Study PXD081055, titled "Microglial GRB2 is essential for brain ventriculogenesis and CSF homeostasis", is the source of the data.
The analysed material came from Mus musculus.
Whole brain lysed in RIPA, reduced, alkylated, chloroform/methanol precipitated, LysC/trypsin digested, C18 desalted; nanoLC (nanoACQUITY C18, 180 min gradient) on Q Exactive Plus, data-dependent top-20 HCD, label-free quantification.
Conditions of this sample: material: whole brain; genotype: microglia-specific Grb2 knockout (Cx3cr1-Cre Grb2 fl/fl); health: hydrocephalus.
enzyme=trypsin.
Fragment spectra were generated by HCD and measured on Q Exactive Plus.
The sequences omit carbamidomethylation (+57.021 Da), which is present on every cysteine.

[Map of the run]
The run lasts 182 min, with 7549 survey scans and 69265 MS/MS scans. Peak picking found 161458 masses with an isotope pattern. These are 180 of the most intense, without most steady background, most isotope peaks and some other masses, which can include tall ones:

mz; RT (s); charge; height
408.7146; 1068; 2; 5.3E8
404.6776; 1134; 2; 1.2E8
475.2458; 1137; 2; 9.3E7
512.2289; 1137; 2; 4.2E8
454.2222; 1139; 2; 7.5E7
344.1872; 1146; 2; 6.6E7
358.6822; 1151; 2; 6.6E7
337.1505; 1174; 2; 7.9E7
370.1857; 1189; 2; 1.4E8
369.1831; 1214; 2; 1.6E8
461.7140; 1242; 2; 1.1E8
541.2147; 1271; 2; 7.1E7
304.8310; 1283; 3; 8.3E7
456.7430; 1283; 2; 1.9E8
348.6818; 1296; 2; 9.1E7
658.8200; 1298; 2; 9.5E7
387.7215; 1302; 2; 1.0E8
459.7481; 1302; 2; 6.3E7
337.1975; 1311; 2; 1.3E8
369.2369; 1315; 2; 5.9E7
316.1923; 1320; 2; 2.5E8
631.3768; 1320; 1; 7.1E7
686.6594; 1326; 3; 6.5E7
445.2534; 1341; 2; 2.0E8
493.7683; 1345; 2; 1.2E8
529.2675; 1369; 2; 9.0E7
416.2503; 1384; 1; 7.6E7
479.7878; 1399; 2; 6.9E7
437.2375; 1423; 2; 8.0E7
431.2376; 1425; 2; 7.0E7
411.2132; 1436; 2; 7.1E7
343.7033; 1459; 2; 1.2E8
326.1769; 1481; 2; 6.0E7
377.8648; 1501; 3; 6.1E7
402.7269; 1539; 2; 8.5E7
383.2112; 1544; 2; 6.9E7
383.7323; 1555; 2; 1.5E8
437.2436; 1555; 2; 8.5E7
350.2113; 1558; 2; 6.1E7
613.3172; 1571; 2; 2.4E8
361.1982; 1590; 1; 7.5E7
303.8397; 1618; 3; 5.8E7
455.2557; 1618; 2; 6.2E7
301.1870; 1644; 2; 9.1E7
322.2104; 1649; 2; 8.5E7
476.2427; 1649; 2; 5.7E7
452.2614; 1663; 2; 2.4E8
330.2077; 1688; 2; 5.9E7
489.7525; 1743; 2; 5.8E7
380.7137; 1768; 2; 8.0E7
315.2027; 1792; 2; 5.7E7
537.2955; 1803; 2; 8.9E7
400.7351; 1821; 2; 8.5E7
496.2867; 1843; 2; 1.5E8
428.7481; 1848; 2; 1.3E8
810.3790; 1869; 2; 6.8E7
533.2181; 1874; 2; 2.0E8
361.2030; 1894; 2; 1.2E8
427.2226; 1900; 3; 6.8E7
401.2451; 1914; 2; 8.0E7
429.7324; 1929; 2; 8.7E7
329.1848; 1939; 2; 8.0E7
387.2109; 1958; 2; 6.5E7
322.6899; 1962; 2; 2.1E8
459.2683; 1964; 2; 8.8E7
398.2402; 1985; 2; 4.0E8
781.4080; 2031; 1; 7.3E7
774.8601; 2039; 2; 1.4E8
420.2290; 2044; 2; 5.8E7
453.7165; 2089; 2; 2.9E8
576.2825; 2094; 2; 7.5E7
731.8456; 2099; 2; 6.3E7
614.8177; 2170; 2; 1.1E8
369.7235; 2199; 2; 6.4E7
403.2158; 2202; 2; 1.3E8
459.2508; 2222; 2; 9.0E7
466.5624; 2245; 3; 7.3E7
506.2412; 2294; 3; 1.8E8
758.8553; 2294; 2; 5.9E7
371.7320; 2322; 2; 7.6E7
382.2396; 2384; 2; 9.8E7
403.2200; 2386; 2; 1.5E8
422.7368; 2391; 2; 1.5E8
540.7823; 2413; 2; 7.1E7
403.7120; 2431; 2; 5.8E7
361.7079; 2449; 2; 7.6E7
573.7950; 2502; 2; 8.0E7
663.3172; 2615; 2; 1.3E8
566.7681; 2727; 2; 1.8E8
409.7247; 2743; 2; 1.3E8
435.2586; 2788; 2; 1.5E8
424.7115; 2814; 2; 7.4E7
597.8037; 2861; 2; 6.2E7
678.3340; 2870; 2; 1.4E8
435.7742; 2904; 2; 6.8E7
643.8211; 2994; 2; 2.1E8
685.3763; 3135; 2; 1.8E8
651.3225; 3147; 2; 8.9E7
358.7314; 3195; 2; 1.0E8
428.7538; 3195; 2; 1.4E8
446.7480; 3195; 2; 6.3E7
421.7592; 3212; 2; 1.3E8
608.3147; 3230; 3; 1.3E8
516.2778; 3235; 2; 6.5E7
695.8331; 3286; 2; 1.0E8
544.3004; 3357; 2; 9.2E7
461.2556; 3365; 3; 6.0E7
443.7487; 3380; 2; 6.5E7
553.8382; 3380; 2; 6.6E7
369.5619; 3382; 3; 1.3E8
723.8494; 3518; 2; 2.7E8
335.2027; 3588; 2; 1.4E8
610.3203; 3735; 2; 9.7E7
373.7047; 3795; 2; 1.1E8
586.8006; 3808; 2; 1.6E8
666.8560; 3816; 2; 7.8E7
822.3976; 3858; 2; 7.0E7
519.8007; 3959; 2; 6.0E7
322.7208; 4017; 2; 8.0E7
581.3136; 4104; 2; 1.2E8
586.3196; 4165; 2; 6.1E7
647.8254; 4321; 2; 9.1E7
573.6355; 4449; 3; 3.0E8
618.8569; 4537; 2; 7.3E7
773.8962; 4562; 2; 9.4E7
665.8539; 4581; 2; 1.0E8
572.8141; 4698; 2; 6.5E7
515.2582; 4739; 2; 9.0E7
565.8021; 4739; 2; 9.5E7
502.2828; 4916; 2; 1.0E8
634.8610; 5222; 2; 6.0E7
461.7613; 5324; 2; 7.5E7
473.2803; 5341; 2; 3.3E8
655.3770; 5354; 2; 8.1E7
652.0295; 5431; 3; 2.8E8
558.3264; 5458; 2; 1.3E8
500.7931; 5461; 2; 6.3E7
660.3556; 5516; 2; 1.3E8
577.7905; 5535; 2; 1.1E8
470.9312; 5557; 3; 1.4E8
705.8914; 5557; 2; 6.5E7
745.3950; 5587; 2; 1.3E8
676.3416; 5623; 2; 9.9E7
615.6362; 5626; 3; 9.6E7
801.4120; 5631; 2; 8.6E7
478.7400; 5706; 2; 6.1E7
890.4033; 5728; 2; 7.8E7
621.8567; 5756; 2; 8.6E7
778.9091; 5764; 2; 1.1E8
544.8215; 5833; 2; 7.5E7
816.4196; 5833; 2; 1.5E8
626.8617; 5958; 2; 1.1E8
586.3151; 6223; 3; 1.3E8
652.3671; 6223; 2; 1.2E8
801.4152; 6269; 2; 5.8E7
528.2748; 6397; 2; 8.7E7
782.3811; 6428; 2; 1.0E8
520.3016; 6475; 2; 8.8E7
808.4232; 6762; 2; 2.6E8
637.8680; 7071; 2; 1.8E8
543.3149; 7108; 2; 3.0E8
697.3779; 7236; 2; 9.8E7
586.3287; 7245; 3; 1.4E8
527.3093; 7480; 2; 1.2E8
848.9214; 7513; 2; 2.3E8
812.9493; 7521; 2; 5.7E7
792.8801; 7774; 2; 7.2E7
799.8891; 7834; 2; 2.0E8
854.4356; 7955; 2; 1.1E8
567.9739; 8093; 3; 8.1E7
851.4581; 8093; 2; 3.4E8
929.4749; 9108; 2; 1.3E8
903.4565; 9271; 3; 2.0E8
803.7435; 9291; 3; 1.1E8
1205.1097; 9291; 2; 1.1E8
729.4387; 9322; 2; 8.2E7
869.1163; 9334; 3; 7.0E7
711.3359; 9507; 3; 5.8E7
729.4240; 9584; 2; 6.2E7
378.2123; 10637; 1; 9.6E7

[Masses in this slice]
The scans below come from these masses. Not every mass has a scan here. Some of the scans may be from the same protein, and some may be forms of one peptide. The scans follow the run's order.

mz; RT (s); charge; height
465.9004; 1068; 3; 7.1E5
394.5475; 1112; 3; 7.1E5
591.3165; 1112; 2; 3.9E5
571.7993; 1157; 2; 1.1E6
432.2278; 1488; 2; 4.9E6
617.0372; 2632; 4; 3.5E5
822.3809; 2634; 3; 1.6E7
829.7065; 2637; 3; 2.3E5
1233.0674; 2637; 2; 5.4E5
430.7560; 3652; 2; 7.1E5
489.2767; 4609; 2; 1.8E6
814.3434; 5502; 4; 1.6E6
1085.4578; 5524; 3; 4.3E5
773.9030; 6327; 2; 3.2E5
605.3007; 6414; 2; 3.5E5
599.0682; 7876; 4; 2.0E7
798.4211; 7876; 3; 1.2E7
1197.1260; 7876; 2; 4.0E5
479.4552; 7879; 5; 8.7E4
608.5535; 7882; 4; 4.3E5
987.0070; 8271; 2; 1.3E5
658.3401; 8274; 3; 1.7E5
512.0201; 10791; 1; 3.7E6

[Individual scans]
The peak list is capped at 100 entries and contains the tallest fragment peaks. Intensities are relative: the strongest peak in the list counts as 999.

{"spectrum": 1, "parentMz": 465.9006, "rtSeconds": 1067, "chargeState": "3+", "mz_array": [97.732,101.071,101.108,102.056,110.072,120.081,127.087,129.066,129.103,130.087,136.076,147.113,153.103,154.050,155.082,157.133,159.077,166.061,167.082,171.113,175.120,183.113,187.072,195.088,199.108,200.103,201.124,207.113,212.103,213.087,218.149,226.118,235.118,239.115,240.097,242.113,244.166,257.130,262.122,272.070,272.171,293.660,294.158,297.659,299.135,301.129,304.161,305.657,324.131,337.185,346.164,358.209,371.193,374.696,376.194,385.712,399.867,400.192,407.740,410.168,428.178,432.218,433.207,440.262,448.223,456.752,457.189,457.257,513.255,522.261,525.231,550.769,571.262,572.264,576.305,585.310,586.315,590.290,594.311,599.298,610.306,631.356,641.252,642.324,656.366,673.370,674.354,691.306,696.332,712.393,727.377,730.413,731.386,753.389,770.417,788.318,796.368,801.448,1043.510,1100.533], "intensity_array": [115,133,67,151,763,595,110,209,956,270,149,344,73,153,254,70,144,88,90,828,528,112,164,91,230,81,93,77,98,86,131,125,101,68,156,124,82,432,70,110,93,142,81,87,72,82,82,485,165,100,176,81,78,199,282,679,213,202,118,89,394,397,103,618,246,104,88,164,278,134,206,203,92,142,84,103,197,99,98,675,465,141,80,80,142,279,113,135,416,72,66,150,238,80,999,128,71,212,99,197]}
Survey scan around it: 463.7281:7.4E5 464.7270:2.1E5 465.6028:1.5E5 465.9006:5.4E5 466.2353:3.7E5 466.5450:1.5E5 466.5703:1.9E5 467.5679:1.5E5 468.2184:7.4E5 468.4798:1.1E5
Candidates, best first:
- TPPGSGEPPKSGER (high)
From: Microtubule-associated protein tau (Mapt, P10637)
Annotation: 175.120 y1, 304.161 y2, 576.305 y5, 673.370 y6, 337.185 y6++, 770.417 y7, 385.712 y7++, 1043.510 y10, 522.261 y10++, 1100.533 y11, 550.769 y11++, 599.298 y12++, 399.867 y12+++, 432.218 y13+++, 199.108 b2, 753.389 y7-NH3, 513.255 y10-H2O++, 590.290 y12-H2O++, 171.113 a2, 242.113 int PGS, 299.135 int PGSG, 428.178 int PGSGE, 525.231 int PPGSGE, 101.108 imm. K, 102.056 imm. E

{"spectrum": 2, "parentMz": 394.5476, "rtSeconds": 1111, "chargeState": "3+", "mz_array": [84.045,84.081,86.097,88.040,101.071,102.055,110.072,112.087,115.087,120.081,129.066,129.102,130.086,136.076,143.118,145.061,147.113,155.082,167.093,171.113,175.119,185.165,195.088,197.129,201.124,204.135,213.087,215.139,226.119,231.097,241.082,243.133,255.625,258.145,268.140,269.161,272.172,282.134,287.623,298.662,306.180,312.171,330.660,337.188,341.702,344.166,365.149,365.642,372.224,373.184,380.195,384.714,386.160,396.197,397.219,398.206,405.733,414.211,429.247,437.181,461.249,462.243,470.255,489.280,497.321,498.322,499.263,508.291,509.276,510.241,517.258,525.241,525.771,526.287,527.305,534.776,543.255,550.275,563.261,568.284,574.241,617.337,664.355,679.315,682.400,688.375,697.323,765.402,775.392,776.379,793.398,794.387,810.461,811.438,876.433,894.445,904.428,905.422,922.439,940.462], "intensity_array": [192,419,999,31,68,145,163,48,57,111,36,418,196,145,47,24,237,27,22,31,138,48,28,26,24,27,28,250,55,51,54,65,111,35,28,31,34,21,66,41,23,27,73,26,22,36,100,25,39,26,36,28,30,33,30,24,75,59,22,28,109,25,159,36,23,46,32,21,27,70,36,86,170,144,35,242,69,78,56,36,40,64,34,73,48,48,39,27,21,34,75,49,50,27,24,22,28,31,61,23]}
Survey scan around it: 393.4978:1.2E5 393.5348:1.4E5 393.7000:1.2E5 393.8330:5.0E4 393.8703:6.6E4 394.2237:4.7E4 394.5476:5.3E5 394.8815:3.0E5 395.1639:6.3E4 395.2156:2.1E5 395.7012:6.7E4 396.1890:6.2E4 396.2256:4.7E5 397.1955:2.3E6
Candidates, best first:
- LEEQRPGPQK (high)
From: Rap1 GTPase-activating protein 2 (Rap1gap2, Q5SVL6)
Annotation: 147.113 y1, 372.224 y3, 429.247 y4, 682.400 y6, 341.702 y6++, 810.461 y7, 405.733 y7++, 470.255 y8++, 534.776 y9++, 243.133 b2, 129.102 y1-H2O, 130.086 y1-NH3, 258.145 y2-NH3, 509.276 y5-NH3, 397.219 y7-NH3++, 461.249 y8-H2O++, 525.771 y9-H2O++, 215.139 a2, 380.195 int PGPQ, 396.197 int EQR-H2O, 414.211 int EQR, 543.255 int EEQR, 84.045 imm. E-H2O, 84.081 imm. K-NH3, 86.097 imm. L/I, 101.071 imm. Q, 102.055 imm. E, 112.087 imm. R-NH3

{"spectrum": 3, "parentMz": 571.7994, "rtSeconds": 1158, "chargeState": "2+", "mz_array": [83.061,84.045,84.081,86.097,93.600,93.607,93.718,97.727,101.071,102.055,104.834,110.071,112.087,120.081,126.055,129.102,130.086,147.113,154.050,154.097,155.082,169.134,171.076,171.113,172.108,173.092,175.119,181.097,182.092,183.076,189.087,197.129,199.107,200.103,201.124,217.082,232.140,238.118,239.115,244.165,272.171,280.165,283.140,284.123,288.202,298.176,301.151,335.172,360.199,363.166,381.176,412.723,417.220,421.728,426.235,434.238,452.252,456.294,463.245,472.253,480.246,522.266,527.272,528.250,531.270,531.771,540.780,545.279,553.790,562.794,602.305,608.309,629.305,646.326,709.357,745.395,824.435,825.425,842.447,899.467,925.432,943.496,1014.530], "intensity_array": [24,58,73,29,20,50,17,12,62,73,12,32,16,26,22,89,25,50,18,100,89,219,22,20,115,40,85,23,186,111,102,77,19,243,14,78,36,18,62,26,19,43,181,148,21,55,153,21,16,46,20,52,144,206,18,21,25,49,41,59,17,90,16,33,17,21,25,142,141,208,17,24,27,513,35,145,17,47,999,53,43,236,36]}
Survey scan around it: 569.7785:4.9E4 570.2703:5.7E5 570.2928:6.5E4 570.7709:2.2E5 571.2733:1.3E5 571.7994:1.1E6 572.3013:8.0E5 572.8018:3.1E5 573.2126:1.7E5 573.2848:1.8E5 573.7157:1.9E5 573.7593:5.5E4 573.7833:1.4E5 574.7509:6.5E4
Candidates, best first:
- QATPVTQGQGR (high)
From: Synapsin-1 (Syn1, O88935)
Annotation: 175.119 y1, 232.140 y2, 360.199 y3, 417.220 y4, 545.279 y5, 646.326 y6, 745.395 y7, 842.447 y8, 421.728 y8++, 943.496 y9, 472.253 y9++, 1014.530 y10, 200.103 b2, 301.151 b3, 528.250 y5-NH3, 629.305 y6-NH3, 824.435 y8-H2O, 825.425 y8-NH3, 412.723 y8-H2O++, 463.245 y9-H2O++, 182.092 b2-H2O, 183.076 b2-NH3, 283.140 b3-H2O, 284.123 b3-NH3, 381.176 b4-NH3, 480.246 b5-NH3, 709.357 b7-NH3, 101.071 a1, 172.108 a2, 562.794 precursor-H2O++, 155.082 int AT-H2O, 169.134 int PV-CO, 171.113 int TP-CO, 173.092 int AT, 181.097 int TP-H2O, 197.129 int PV, 199.107 int TP, 201.124 int VT, 280.165 int TPV-H2O, 298.176 int TPV, 426.235 int PVTQ, 84.045 imm. Q-NH3, 112.087 imm. R-NH3

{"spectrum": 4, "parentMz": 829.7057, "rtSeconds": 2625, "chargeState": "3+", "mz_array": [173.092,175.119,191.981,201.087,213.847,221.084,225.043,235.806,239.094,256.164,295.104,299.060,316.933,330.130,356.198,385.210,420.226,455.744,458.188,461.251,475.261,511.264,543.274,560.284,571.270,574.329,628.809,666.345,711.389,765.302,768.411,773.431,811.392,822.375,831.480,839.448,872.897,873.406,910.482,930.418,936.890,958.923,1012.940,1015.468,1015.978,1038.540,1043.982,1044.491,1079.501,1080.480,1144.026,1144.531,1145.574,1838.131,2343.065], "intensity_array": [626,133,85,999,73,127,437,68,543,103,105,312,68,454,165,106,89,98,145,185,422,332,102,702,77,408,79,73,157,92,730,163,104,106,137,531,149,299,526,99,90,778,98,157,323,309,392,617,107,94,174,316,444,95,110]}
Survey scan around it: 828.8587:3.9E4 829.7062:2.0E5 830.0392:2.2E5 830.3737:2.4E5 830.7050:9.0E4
Candidates, best first:
- AEEAGIGDTPNQEDQAAGHVTQAR plus a sodium ion in place of a proton (+21.982 Da), site not determined (fairly high)
From: a variant or close relative of Microtubule-associated protein tau (Mapt, P10637)
Annotation: 175.119 y1, 475.261 y4, 574.329 y5, 711.389 y6, 356.198 y6++, 768.411 y7, 839.448 y8, 420.226 y8++, 910.482 y9, 455.744 y9++, 1038.540 y10, 822.375 y15++, 872.897 y16++, 930.418 y17++, 958.923 y18++, 1015.468 y19++, 1043.982 y20++, 1079.501 y21++, 1144.026 y22++, 201.087 b2, 330.130 b3, 458.188 b5, 571.270 b6, 511.264 y10-NH3++, 173.092 a2, 543.274 a6, 873.406 y16++ M+1, 1015.978 y19++ M+1, 1044.491 y20++ M+1, 1144.531 y22++ M+1

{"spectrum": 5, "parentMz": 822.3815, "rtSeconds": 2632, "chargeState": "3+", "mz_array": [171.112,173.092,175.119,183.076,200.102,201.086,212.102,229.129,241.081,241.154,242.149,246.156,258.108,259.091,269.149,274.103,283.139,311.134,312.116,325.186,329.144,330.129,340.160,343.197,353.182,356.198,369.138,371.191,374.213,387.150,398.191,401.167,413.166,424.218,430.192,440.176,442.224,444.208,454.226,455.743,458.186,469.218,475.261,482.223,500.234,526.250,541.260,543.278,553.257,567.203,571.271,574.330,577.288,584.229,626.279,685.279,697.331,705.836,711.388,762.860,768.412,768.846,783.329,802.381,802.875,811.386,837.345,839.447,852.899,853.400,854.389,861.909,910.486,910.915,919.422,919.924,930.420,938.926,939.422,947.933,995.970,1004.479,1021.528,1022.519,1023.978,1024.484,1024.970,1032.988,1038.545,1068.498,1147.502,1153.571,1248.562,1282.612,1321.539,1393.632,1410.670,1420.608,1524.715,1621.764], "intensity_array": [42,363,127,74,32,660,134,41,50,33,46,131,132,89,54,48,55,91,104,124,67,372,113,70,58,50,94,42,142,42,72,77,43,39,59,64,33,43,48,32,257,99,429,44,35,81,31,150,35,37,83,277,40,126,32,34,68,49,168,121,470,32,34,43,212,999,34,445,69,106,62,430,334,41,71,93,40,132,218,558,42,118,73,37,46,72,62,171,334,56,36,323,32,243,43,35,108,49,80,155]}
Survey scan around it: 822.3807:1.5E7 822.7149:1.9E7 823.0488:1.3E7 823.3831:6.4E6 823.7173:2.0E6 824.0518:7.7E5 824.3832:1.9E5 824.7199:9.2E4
Against scan 4, this peptide measures about 21.97 Da lighter. Shared peaks include scan 4's y5, y6, y6++, y7, y8, y9, y9++ and y10. Moved by the same mass, divided by the ion's charge: that scan's y15++ to 811.386, y16++ to 861.909, y17++ to 919.422, y18++ to 947.933, y19++ to 1004.479.
Candidates, best first:
- AEEAGIGDTPNQEDQAAGHVTQAR (high)
From: a variant or close relative of Microtubule-associated protein tau (Mapt, P10637)
Annotation: 175.119 y1, 246.156 y2, 374.213 y3, 475.261 y4, 574.330 y5, 711.388 y6, 356.198 y6++, 768.412 y7, 839.447 y8, 910.486 y9, 455.743 y9++, 1038.545 y10, 1153.571 y11, 577.288 y11++, 1282.612 y12, 1410.670 y13, 705.836 y13++, 1524.715 y14, 762.860 y14++, 1621.764 y15, 811.386 y15++, 861.909 y16++, 919.422 y17++, 947.933 y18++, 1004.479 y19++, 1032.988 y20++, 1068.498 y21++, 201.086 b2, 330.129 b3, 401.167 b4, 458.186 b5, 571.271 b6, 229.129 y2-NH3, 1393.632 y13-NH3, 697.331 y13-NH3++, 802.381 y15-H2O++, 802.875 y15-NH3++, 852.899 y16-H2O++, 853.400 y16-NH3++, 910.915 y17-NH3++, 938.926 y18-H2O++, 939.422 y18-NH3++, 995.970 y19-NH3++, 1023.978 y20-H2O++, 183.076 b2-H2O, 312.116 b3-H2O, 440.176 b5-H2O, 553.257 b6-H2O, 173.092 a2, 430.192 a5, 543.278 a6, 171.112 int GI, 200.102 int QA, 212.102 int PN, 241.081 int EE-H2O, 242.149 int AGI, 258.108 int QE, 259.091 int EE, 274.103 int GDT, 340.160 int PNQ, 371.191 int EAGI, 387.150 int EEAG, 584.229 int PNQED, 919.924 y17++ M+1, 1024.484 y20-H2O++ M+1

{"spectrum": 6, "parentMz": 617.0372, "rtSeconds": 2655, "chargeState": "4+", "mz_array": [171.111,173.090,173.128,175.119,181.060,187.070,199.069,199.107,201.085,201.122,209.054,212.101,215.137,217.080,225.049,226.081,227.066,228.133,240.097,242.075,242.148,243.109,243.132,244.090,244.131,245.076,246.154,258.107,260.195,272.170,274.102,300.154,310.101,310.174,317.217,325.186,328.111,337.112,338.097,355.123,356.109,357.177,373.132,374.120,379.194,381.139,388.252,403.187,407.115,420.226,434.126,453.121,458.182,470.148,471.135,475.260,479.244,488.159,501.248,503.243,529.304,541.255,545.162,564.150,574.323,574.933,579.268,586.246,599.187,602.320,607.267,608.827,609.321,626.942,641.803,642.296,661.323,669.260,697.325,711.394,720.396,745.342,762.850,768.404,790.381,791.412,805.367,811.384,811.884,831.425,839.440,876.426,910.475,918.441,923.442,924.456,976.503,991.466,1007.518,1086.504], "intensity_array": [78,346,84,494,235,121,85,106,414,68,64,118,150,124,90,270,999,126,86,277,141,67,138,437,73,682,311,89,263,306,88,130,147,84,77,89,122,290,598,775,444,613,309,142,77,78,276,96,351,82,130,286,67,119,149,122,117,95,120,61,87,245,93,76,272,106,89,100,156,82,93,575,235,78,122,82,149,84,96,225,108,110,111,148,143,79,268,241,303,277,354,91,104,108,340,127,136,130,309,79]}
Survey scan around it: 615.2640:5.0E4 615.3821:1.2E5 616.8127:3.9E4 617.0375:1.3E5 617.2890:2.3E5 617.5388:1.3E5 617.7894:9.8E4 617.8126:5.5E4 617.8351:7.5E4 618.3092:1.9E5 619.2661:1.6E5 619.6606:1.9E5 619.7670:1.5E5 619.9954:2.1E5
The same neutral mass as scan 5, at another charge and at about the same time. Recurring here: scan 5's y4, y5, y6, y7, y8, y9, y14++ and y15++.
Candidates, best first:
- AEEAGIGDTPNQEDQAAGHVTQAR (high)
From: a variant or close relative of Microtubule-associated protein tau (Mapt, P10637)
Annotation: 175.119 y1, 246.154 y2, 475.260 y4, 574.323 y5, 711.394 y6, 768.404 y7, 839.440 y8, 420.226 y8++, 910.475 y9, 641.803 y12++, 762.850 y14++, 811.384 y15++, 541.255 y15+++, 574.933 y16+++, 201.085 b2, 458.182 b5, 697.325 y13-NH3++, 173.090 a2, 811.884 y15++ M+1

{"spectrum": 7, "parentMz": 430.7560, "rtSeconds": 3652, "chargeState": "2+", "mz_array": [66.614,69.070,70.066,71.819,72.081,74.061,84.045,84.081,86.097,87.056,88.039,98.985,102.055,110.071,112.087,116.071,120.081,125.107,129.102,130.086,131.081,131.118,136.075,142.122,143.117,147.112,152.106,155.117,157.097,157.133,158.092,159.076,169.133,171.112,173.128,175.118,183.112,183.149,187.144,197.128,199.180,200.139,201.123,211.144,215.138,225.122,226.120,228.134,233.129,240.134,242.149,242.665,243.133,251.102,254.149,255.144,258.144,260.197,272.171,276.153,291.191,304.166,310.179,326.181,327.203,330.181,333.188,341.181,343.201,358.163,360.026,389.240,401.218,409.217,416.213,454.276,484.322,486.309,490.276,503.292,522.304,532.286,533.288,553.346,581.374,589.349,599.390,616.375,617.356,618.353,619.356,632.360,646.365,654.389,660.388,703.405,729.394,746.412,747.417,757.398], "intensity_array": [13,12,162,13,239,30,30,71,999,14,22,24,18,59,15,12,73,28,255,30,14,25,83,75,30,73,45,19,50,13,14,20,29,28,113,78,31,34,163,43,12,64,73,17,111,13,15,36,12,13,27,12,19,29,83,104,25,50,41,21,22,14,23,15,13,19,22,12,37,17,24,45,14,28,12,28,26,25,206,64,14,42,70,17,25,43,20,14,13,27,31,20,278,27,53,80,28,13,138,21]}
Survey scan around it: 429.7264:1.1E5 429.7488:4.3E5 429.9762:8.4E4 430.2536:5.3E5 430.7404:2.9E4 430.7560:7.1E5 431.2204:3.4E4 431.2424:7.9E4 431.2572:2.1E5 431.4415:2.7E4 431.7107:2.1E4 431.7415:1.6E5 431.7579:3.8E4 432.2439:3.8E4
Candidates, best first:
- LSASILEK (fairly high)
- LTGVFAPR (very low)
From: EEF1A lysine methyltransferase 2 (Eef1akmt2, Q9D853)
Annotation (best match): 147.112 y1, 276.153 y2, 389.240 y3, 589.349 y5, 660.388 y6, 747.417 y7, 201.123 b2, 129.102 y1-H2O, 130.086 y1-NH3, 258.144 y2-H2O, 242.665 y4-H2O++, 183.112 b2-H2O, 254.149 b3-H2O, 341.181 b4-H2O, 173.128 a2, 84.045 imm. E-H2O, 84.081 imm. K-NH3, 86.097 imm. L/I, 102.055 imm. E

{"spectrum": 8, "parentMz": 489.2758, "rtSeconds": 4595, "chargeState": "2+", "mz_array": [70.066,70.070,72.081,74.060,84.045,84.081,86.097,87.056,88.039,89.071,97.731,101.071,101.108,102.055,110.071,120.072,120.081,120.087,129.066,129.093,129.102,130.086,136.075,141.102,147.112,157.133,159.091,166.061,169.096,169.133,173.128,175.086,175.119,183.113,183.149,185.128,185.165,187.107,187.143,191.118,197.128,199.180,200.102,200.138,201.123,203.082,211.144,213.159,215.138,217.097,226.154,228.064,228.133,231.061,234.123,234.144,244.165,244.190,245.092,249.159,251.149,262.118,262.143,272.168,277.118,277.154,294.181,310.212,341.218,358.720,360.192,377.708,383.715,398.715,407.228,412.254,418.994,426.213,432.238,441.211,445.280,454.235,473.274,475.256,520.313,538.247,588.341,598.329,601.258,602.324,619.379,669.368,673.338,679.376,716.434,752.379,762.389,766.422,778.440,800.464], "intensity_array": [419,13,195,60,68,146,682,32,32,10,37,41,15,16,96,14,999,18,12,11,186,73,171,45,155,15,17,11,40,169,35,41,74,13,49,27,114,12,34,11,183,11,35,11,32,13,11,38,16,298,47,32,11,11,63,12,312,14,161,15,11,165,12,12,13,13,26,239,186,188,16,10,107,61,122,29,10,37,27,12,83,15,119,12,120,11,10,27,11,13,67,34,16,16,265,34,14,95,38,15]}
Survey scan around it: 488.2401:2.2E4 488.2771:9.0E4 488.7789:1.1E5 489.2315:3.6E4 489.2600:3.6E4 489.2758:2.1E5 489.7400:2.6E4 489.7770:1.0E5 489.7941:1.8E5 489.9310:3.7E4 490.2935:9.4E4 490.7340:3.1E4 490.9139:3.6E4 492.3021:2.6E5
Candidates, best first:
- FNPVLYPK (high)
From: Rap1 GTPase-activating protein 2 (Rap1gap2, Q5SVL6)
Annotation: 147.112 y1, 244.165 y2, 407.228 y3, 520.313 y4, 619.379 y5, 716.434 y6, 358.720 y6++, 262.118 b2, 129.102 y1-H2O, 130.086 y1-NH3, 226.154 y2-H2O, 245.092 b2-NH3, 441.211 b4-NH3, 234.123 a2, 169.133 int PV-CO, 197.128 int PV, 249.159 int LY-CO, 277.154 int LY, 473.274 int PVLY, 70.066 imm. P, 72.081 imm. V, 84.081 imm. K-NH3, 86.097 imm. L/I, 87.056 imm. N, 101.108 imm. K, 120.081 imm. F, 136.075 imm. Y
Likely also present: IVPAWAPPK, 2+, precursor 489.79. Ions: 213.159 b2, 310.212 b3, 341.218 y3, 412.254 y4, 669.368 y6, 766.422 y7

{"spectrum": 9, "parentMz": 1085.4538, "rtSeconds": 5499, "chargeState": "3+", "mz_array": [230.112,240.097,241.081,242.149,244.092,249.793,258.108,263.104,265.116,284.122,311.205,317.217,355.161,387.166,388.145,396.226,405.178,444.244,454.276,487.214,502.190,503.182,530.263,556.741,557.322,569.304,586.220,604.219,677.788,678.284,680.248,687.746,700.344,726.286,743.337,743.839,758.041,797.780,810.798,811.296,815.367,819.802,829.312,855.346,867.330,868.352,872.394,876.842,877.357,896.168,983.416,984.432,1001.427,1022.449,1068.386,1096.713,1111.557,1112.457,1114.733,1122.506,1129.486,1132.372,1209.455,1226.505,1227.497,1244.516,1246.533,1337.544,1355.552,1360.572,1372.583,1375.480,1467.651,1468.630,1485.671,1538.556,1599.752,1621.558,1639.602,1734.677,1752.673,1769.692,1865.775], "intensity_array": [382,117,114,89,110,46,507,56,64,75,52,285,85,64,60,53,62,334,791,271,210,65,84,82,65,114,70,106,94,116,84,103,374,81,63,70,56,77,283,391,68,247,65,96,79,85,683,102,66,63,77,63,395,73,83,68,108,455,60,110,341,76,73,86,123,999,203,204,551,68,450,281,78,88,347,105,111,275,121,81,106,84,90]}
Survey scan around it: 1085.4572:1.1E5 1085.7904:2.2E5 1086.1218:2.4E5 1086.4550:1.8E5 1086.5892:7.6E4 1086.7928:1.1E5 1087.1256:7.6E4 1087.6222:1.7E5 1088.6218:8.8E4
Candidates, best first:
- QEFDTM(ox)EDHAGDYTLLQDQEGDMDHGLK (fairly high)
From: Microtubule-associated protein tau (Mapt, P10637)
Annotation: 317.217 y3, 454.276 y4, 569.304 y5, 700.344 y6, 815.367 y7, 872.394 y8, 1001.427 y9, 1129.486 y10, 1244.516 y11, 1372.583 y12, 1485.671 y13, 743.337 y13++, 258.108 b2, 405.178 b3, 1769.692 b15, 983.416 y9-H2O, 1112.457 y10-NH3, 556.741 y10-NH3++, 1226.505 y11-H2O, 1227.497 y11-NH3, 1355.552 y12-NH3, 677.788 y12-H2O++, 678.284 y12-NH3++, 1467.651 y13-H2O, 1468.630 y13-NH3, 240.097 b2-H2O, 241.081 b2-NH3, 387.166 b3-H2O, 388.145 b3-NH3, 502.190 b4-H2O, 503.182 b4-NH3, 604.219 b5-NH3, 1132.372 b9-NH3, 1375.480 b12-NH3, 687.746 b12-H2O++, 1538.556 b13-NH3, 1639.602 b14-NH3, 819.802 b14-H2O++, 1752.673 b15-NH3, 876.842 b15-NH3++, 1865.775 b16-NH3, 230.112 a2, 242.149 int LQ, 244.092 int QD, 263.104 int FD, 265.116 int YT, 743.839 y13++ M+1

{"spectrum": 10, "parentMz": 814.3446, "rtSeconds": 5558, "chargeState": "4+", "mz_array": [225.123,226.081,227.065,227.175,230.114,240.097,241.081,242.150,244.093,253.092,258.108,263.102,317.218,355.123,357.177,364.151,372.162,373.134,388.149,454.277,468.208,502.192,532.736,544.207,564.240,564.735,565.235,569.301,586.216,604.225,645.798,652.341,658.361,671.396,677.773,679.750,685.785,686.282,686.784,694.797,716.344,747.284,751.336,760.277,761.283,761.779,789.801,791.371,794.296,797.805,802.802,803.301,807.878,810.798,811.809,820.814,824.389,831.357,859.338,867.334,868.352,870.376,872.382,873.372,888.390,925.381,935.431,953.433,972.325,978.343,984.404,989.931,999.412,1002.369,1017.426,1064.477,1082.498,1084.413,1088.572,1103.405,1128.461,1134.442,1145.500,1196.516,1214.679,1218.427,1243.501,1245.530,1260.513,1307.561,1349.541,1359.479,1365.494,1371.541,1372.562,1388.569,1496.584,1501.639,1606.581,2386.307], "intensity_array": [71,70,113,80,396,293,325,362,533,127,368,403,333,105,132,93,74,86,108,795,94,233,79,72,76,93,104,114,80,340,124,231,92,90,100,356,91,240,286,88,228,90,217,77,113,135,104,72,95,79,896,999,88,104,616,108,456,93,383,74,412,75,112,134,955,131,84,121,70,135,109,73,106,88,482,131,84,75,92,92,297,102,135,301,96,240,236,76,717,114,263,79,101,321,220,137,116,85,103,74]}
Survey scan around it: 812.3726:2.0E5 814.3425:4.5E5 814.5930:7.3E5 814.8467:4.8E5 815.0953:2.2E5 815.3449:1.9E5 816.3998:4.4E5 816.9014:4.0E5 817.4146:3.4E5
Same neutral mass as scan 9, at another charge. A modification may sit on another residue here, which would move the fragments between the two sites. The peaks in common include scan 9's b2, y3, y4 and y5.
Candidates, best first:
- QEFDTMEDHAGDYTLLQDQEGDM(ox)DHGLK (fairly high)
From: Microtubule-associated protein tau (Mapt, P10637)
Annotation: 317.218 y3, 454.277 y4, 569.301 y5, 716.344 y6, 831.357 y7, 888.390 y8, 1017.426 y9, 1145.500 y10, 1260.513 y11, 1388.569 y12, 694.797 y12++, 1501.639 y13, 751.336 y13++, 807.878 y14++, 258.108 b2, 820.814 b14++, 652.341 y6-CH4SO, 824.389 y8-CH4SO, 870.376 y8-H2O, 953.433 y9-CH4SO, 999.412 y9-H2O, 1128.461 y10-NH3, 564.240 y10-H2O++, 564.735 y10-NH3++, 1196.516 y11-CH4SO, 1243.501 y11-NH3, 1371.541 y12-NH3, 685.785 y12-H2O++, 686.282 y12-NH3++, 240.097 b2-H2O, 241.081 b2-NH3, 388.149 b3-NH3, 502.192 b4-H2O, 604.225 b5-NH3, 978.343 b8-H2O, 1359.479 b12-NH3, 679.750 b12-H2O++, 761.283 b13-H2O++, 761.779 b13-NH3++, 811.809 b14-H2O++, 868.352 b15-H2O++, 925.381 b16-NH3++, 230.114 a2, 227.175 int LL, 242.150 int LQ, 244.093 int QD, 253.092 int DH, 263.102 int FD, 355.123 int DQE-H2O, 357.177 int LQD, 364.151 int FDT, 373.134 int DQE, 565.235 y10-NH3++ M+1, 686.784 y12-NH3++ M+1

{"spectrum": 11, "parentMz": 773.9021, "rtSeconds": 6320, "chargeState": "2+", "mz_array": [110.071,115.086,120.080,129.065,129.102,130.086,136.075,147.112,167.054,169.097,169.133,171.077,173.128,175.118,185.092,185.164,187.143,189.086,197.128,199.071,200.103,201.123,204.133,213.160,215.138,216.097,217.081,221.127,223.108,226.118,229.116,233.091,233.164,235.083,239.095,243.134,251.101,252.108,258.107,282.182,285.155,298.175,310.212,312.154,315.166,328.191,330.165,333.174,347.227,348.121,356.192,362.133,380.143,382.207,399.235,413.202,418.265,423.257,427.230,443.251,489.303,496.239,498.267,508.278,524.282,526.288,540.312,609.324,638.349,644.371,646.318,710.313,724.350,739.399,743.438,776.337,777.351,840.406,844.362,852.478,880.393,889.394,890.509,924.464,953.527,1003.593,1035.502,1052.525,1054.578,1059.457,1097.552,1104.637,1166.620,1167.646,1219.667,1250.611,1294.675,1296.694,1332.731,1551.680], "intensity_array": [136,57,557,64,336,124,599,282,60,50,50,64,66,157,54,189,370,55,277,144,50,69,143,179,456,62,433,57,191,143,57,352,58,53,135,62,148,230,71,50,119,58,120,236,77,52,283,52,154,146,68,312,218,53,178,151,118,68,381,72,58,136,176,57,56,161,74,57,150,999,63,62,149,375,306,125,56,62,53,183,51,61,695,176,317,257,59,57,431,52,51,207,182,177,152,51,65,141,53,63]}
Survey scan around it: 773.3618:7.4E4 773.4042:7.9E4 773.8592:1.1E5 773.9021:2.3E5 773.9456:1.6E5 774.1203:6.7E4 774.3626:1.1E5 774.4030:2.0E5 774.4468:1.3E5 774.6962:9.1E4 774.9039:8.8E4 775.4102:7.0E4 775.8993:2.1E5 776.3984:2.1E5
Candidates, best first:
- YSELTTLTSQYIK (high)
From: Plectin (Plec, Q9QXS1)
Annotation: 147.112 y1, 423.257 y3, 638.349 y5, 739.399 y6, 852.478 y7, 953.527 y8, 1054.578 y9, 1167.646 y10, 1296.694 y11, 251.101 b2, 380.143 b3, 129.102 y1-H2O, 130.086 y1-NH3, 233.091 b2-H2O, 362.133 b3-H2O, 223.108 a2, 312.154 int SEL-H2O, 330.165 int SEL, 136.075 imm. Y

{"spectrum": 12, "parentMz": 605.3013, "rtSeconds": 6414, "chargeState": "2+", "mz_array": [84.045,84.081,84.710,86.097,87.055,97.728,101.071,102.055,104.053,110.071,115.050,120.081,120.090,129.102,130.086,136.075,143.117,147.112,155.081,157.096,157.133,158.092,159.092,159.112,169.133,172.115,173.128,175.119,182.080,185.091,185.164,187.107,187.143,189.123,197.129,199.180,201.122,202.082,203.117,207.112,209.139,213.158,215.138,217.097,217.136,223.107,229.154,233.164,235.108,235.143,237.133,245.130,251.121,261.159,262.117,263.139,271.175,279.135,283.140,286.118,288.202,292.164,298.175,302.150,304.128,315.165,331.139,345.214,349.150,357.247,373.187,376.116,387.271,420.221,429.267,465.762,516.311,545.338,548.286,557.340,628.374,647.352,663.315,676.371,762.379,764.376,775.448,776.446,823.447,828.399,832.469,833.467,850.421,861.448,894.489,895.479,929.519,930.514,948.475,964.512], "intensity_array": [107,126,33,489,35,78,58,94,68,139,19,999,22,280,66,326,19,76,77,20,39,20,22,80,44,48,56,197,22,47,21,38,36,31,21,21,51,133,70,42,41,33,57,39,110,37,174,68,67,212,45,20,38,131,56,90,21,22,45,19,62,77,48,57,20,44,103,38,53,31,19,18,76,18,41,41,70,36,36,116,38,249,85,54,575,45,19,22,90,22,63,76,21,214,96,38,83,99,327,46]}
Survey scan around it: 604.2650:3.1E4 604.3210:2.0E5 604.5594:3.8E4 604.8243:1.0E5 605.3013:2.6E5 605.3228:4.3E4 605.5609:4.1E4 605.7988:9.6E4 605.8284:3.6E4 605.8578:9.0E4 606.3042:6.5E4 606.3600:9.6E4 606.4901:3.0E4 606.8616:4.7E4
Candidates, best first:
- GGFSVDMEVLR (high)
From: Synapsin-1 (Syn1, O88935)
Annotation: 175.119 y1, 288.202 y2, 387.271 y3, 516.311 y4, 647.352 y5, 762.379 y6, 861.448 y7, 948.475 y8, 115.050 b2, 262.117 b3, 349.150 b4, 158.092 y1-NH3, 271.175 y2-NH3, 331.139 b4-H2O, 87.055 a2, 159.112 int SV-CO, 185.164 int VL-CO, 187.107 int SV, 207.112 int FS-CO, 213.158 int VL, 217.097 int FS-H2O, 235.108 int FS, 376.116 int DME, 84.045 imm. E-H2O, 86.097 imm. L/I, 102.055 imm. E, 104.053 imm. M, 120.081 imm. F

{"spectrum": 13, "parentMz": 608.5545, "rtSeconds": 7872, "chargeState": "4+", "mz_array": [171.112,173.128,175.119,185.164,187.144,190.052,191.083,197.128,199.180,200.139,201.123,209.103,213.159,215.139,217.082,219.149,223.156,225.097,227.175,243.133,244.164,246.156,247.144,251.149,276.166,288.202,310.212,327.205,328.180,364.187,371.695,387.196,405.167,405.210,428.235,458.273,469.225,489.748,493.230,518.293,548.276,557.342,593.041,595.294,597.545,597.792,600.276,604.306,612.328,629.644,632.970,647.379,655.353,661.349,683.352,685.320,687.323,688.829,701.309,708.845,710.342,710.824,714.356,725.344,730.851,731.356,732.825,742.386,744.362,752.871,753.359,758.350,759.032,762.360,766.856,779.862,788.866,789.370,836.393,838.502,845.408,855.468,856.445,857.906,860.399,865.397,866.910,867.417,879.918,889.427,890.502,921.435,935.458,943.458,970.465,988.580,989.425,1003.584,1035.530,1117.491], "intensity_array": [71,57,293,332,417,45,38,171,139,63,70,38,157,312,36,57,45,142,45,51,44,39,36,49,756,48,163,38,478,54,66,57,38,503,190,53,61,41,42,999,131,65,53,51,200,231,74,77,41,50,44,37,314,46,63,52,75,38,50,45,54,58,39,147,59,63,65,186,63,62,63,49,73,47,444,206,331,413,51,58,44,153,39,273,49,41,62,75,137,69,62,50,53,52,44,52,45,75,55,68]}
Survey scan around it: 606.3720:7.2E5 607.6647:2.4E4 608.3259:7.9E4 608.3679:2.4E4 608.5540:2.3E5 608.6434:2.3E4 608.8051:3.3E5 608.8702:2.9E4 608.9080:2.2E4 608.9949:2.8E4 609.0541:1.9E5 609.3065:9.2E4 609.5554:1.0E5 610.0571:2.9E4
Candidates, best first:
- LTLYDIAHTPGVAADLSHIETR with a calcium ion in place of two protons (+37.947 Da); the site is not settled (low)
From: Malate dehydrogenase, mitochondrial (Mdh2, P08249), if the peptide is right
Annotation: 175.119 y1, 276.166 y2, 405.210 y3, 518.293 y4, 655.353 y5, 328.180 y5++, 742.386 y6, 371.695 y6++, 855.468 y7, 428.235 y7++, 683.352 y13++, 215.139 b2, 731.356 b14++, 788.866 b15++, 845.408 b16++, 387.196 y3-H2O, 548.276 y10-NH3++, 197.128 b2-H2O, 310.212 b3-H2O, 779.862 b15-H2O++, 879.918 b17-H2O++, 187.144 a2, 171.112 int VA, 173.128 int LS-CO, 201.123 int LS, 209.103 int AH, 223.156 int HI-CO, 225.097 int SH, 243.133 int IE, 251.149 int HI, 789.370 b15++ M+1

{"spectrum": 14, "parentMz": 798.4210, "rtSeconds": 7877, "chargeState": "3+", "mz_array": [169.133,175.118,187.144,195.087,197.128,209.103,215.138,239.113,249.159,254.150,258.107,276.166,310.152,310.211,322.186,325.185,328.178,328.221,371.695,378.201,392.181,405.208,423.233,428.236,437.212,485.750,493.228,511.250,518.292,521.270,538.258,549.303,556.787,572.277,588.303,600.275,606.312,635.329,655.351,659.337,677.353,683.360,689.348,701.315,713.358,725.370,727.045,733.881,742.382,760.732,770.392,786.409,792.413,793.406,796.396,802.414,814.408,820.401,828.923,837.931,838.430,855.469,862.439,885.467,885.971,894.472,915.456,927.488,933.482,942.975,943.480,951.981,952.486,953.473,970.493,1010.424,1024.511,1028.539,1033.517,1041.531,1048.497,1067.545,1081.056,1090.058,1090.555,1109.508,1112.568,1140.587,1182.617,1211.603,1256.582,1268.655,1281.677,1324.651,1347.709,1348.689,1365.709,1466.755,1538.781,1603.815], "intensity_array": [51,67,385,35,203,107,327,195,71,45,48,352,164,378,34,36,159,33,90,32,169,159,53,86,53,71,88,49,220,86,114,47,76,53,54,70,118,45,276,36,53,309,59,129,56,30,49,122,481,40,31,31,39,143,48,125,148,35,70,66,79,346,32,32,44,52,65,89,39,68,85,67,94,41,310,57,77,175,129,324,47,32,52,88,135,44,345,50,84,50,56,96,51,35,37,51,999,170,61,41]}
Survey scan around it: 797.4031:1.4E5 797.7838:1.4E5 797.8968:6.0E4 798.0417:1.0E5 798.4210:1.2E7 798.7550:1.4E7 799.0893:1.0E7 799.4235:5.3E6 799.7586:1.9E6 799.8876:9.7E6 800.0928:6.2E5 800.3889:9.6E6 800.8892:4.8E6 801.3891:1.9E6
Candidates, best first:
- LTLYDIAHTPGVAADLSHIETR (high)
From: Malate dehydrogenase, mitochondrial (Mdh2, P08249)
Annotation: 175.118 y1, 276.166 y2, 405.208 y3, 518.292 y4, 655.351 y5, 328.178 y5++, 742.382 y6, 371.695 y6++, 855.469 y7, 428.236 y7++, 970.493 y8, 485.750 y8++, 1041.531 y9, 521.270 y9++, 1112.568 y10, 556.787 y10++, 1268.655 y12, 1365.709 y13, 683.360 y13++, 1466.755 y14, 733.881 y14++, 1603.815 y15, 802.414 y15++, 837.931 y16++, 894.472 y17++, 951.981 y18++, 1033.517 y19++, 689.348 y19+++, 1090.058 y20++, 727.045 y20+++, 1140.587 y21++, 215.138 b2, 328.221 b3, 606.312 b5, 927.488 b8, 1028.539 b9, 1182.617 b11, 1281.677 b12, 1538.781 b15, 952.486 y8-H2O, 953.473 y8-NH3, 1024.511 y9-NH3, 1347.709 y13-H2O, 1348.689 y13-NH3, 793.406 y15-H2O++, 828.923 y16-H2O++, 885.467 y17-H2O++, 942.975 y18-H2O++, 943.480 y18-NH3++, 1081.056 y20-H2O++, 197.128 b2-H2O, 310.211 b3-H2O, 588.303 b5-H2O, 187.144 a2, 792.413 precursor-H2O+++, 209.103 int AH, 239.113 int HT, 254.150 int PGV, 258.107 int AAD, 310.152 int AHT, 322.186 int IAH, 325.185 int PGVA, 378.201 int TLY, 392.181 int LYD, 423.233 int IAHT, 437.212 int DIAH, 493.228 int TLYD, 511.250 int PGVAAD, 838.430 y16++ M+1, 885.971 y17-H2O++ M+1, 1090.555 y20++ M+1

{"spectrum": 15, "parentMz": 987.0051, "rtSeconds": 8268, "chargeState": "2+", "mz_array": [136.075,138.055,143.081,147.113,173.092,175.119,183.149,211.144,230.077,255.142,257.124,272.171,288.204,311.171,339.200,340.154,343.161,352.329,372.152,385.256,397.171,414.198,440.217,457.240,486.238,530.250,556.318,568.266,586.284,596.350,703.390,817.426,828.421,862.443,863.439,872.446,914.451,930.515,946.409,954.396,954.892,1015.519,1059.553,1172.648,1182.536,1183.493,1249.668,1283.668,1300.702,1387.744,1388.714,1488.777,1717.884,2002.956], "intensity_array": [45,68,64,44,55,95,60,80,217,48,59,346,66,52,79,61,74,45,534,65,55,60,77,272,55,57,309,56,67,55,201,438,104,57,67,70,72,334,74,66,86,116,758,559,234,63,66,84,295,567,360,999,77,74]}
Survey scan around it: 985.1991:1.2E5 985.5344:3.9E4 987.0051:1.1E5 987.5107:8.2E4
Candidates, best first:
- AANDITSQLEINFGNLPR (high)
From: Intracellular hyaluronan-binding protein 4 (Habp4, Q9JKS5)
Annotation: 175.119 y1, 272.171 y2, 385.256 y3, 556.318 y5, 703.390 y6, 817.426 y7, 930.515 y8, 1059.553 y9, 1172.648 y10, 1300.702 y11, 1387.744 y12, 1488.777 y13, 143.081 b2, 257.124 b3, 372.152 b4, 586.284 b6, 914.451 b9, 255.142 y2-NH3, 1283.668 y11-NH3, 568.266 b6-H2O, 183.149 int LP-CO, 211.144 int LP, 230.077 int ND, 343.161 int NDI, 414.198 int ANDI

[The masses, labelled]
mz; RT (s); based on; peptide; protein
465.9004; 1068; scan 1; TPPGSGEPPKSGER; Mapt
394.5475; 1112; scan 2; LEEQRPGPQK; Rap1gap2
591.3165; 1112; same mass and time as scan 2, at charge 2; LEEQRPGPQK; Rap1gap2
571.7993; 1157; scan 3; QATPVTQGQGR; Syn1
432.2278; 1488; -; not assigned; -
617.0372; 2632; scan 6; AEEAGIGDTPNQEDQAAGHVTQAR; a variant or close relative of Mapt
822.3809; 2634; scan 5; AEEAGIGDTPNQEDQAAGHVTQAR; a variant or close relative of Mapt
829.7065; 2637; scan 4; AEEAGIGDTPNQEDQAAGHVTQAR plus a sodium ion in place of a proton (+21.982 Da), site not determined; a variant or close relative of Mapt
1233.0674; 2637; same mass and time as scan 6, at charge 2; AEEAGIGDTPNQEDQAAGHVTQAR; a variant or close relative of Mapt
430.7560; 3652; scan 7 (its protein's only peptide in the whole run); LSASILEK; Eef1akmt2 (rests on one peptide)
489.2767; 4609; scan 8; FNPVLYPK; Rap1gap2
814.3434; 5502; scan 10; QEFDTMEDHAGDYTLLQDQEGDM(ox)DHGLK; Mapt
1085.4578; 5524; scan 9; QEFDTM(ox)EDHAGDYTLLQDQEGDMDHGLK; Mapt
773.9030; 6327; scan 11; YSELTTLTSQYIK; Plec
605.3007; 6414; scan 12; GGFSVDMEVLR; Syn1
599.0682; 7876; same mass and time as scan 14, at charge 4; LTLYDIAHTPGVAADLSHIETR; Mdh2
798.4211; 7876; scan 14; LTLYDIAHTPGVAADLSHIETR; Mdh2
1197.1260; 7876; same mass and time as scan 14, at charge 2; LTLYDIAHTPGVAADLSHIETR; Mdh2
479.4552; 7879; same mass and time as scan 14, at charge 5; LTLYDIAHTPGVAADLSHIETR; Mdh2
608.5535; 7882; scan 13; LTLYDIAHTPGVAADLSHIETR + a calcium ion in place of two protons (+37.947 Da) (site open) (only a guess); Mdh2, if the peptide is right
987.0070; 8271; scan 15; AANDITSQLEINFGNLPR; Habp4
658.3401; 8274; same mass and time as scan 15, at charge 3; AANDITSQLEINFGNLPR; Habp4
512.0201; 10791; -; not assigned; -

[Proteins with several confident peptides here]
- Scans 1, 4, 5, 6, 9 and 10: 3 peptides of Microtubule-associated protein tau (Mapt, P10637) or of its close relatives.
- Scans 2 and 8: 2 peptides of Rap1 GTPase-activating protein 2 (Rap1gap2, Q5SVL6). These scans cover residues 52-61 and 217-224 of its 712 residues.
- Scans 3 and 12: 2 peptides of Synapsin-1 (Syn1, O88935). These scans cover residues 159-169 and 521-531 of its 706 residues.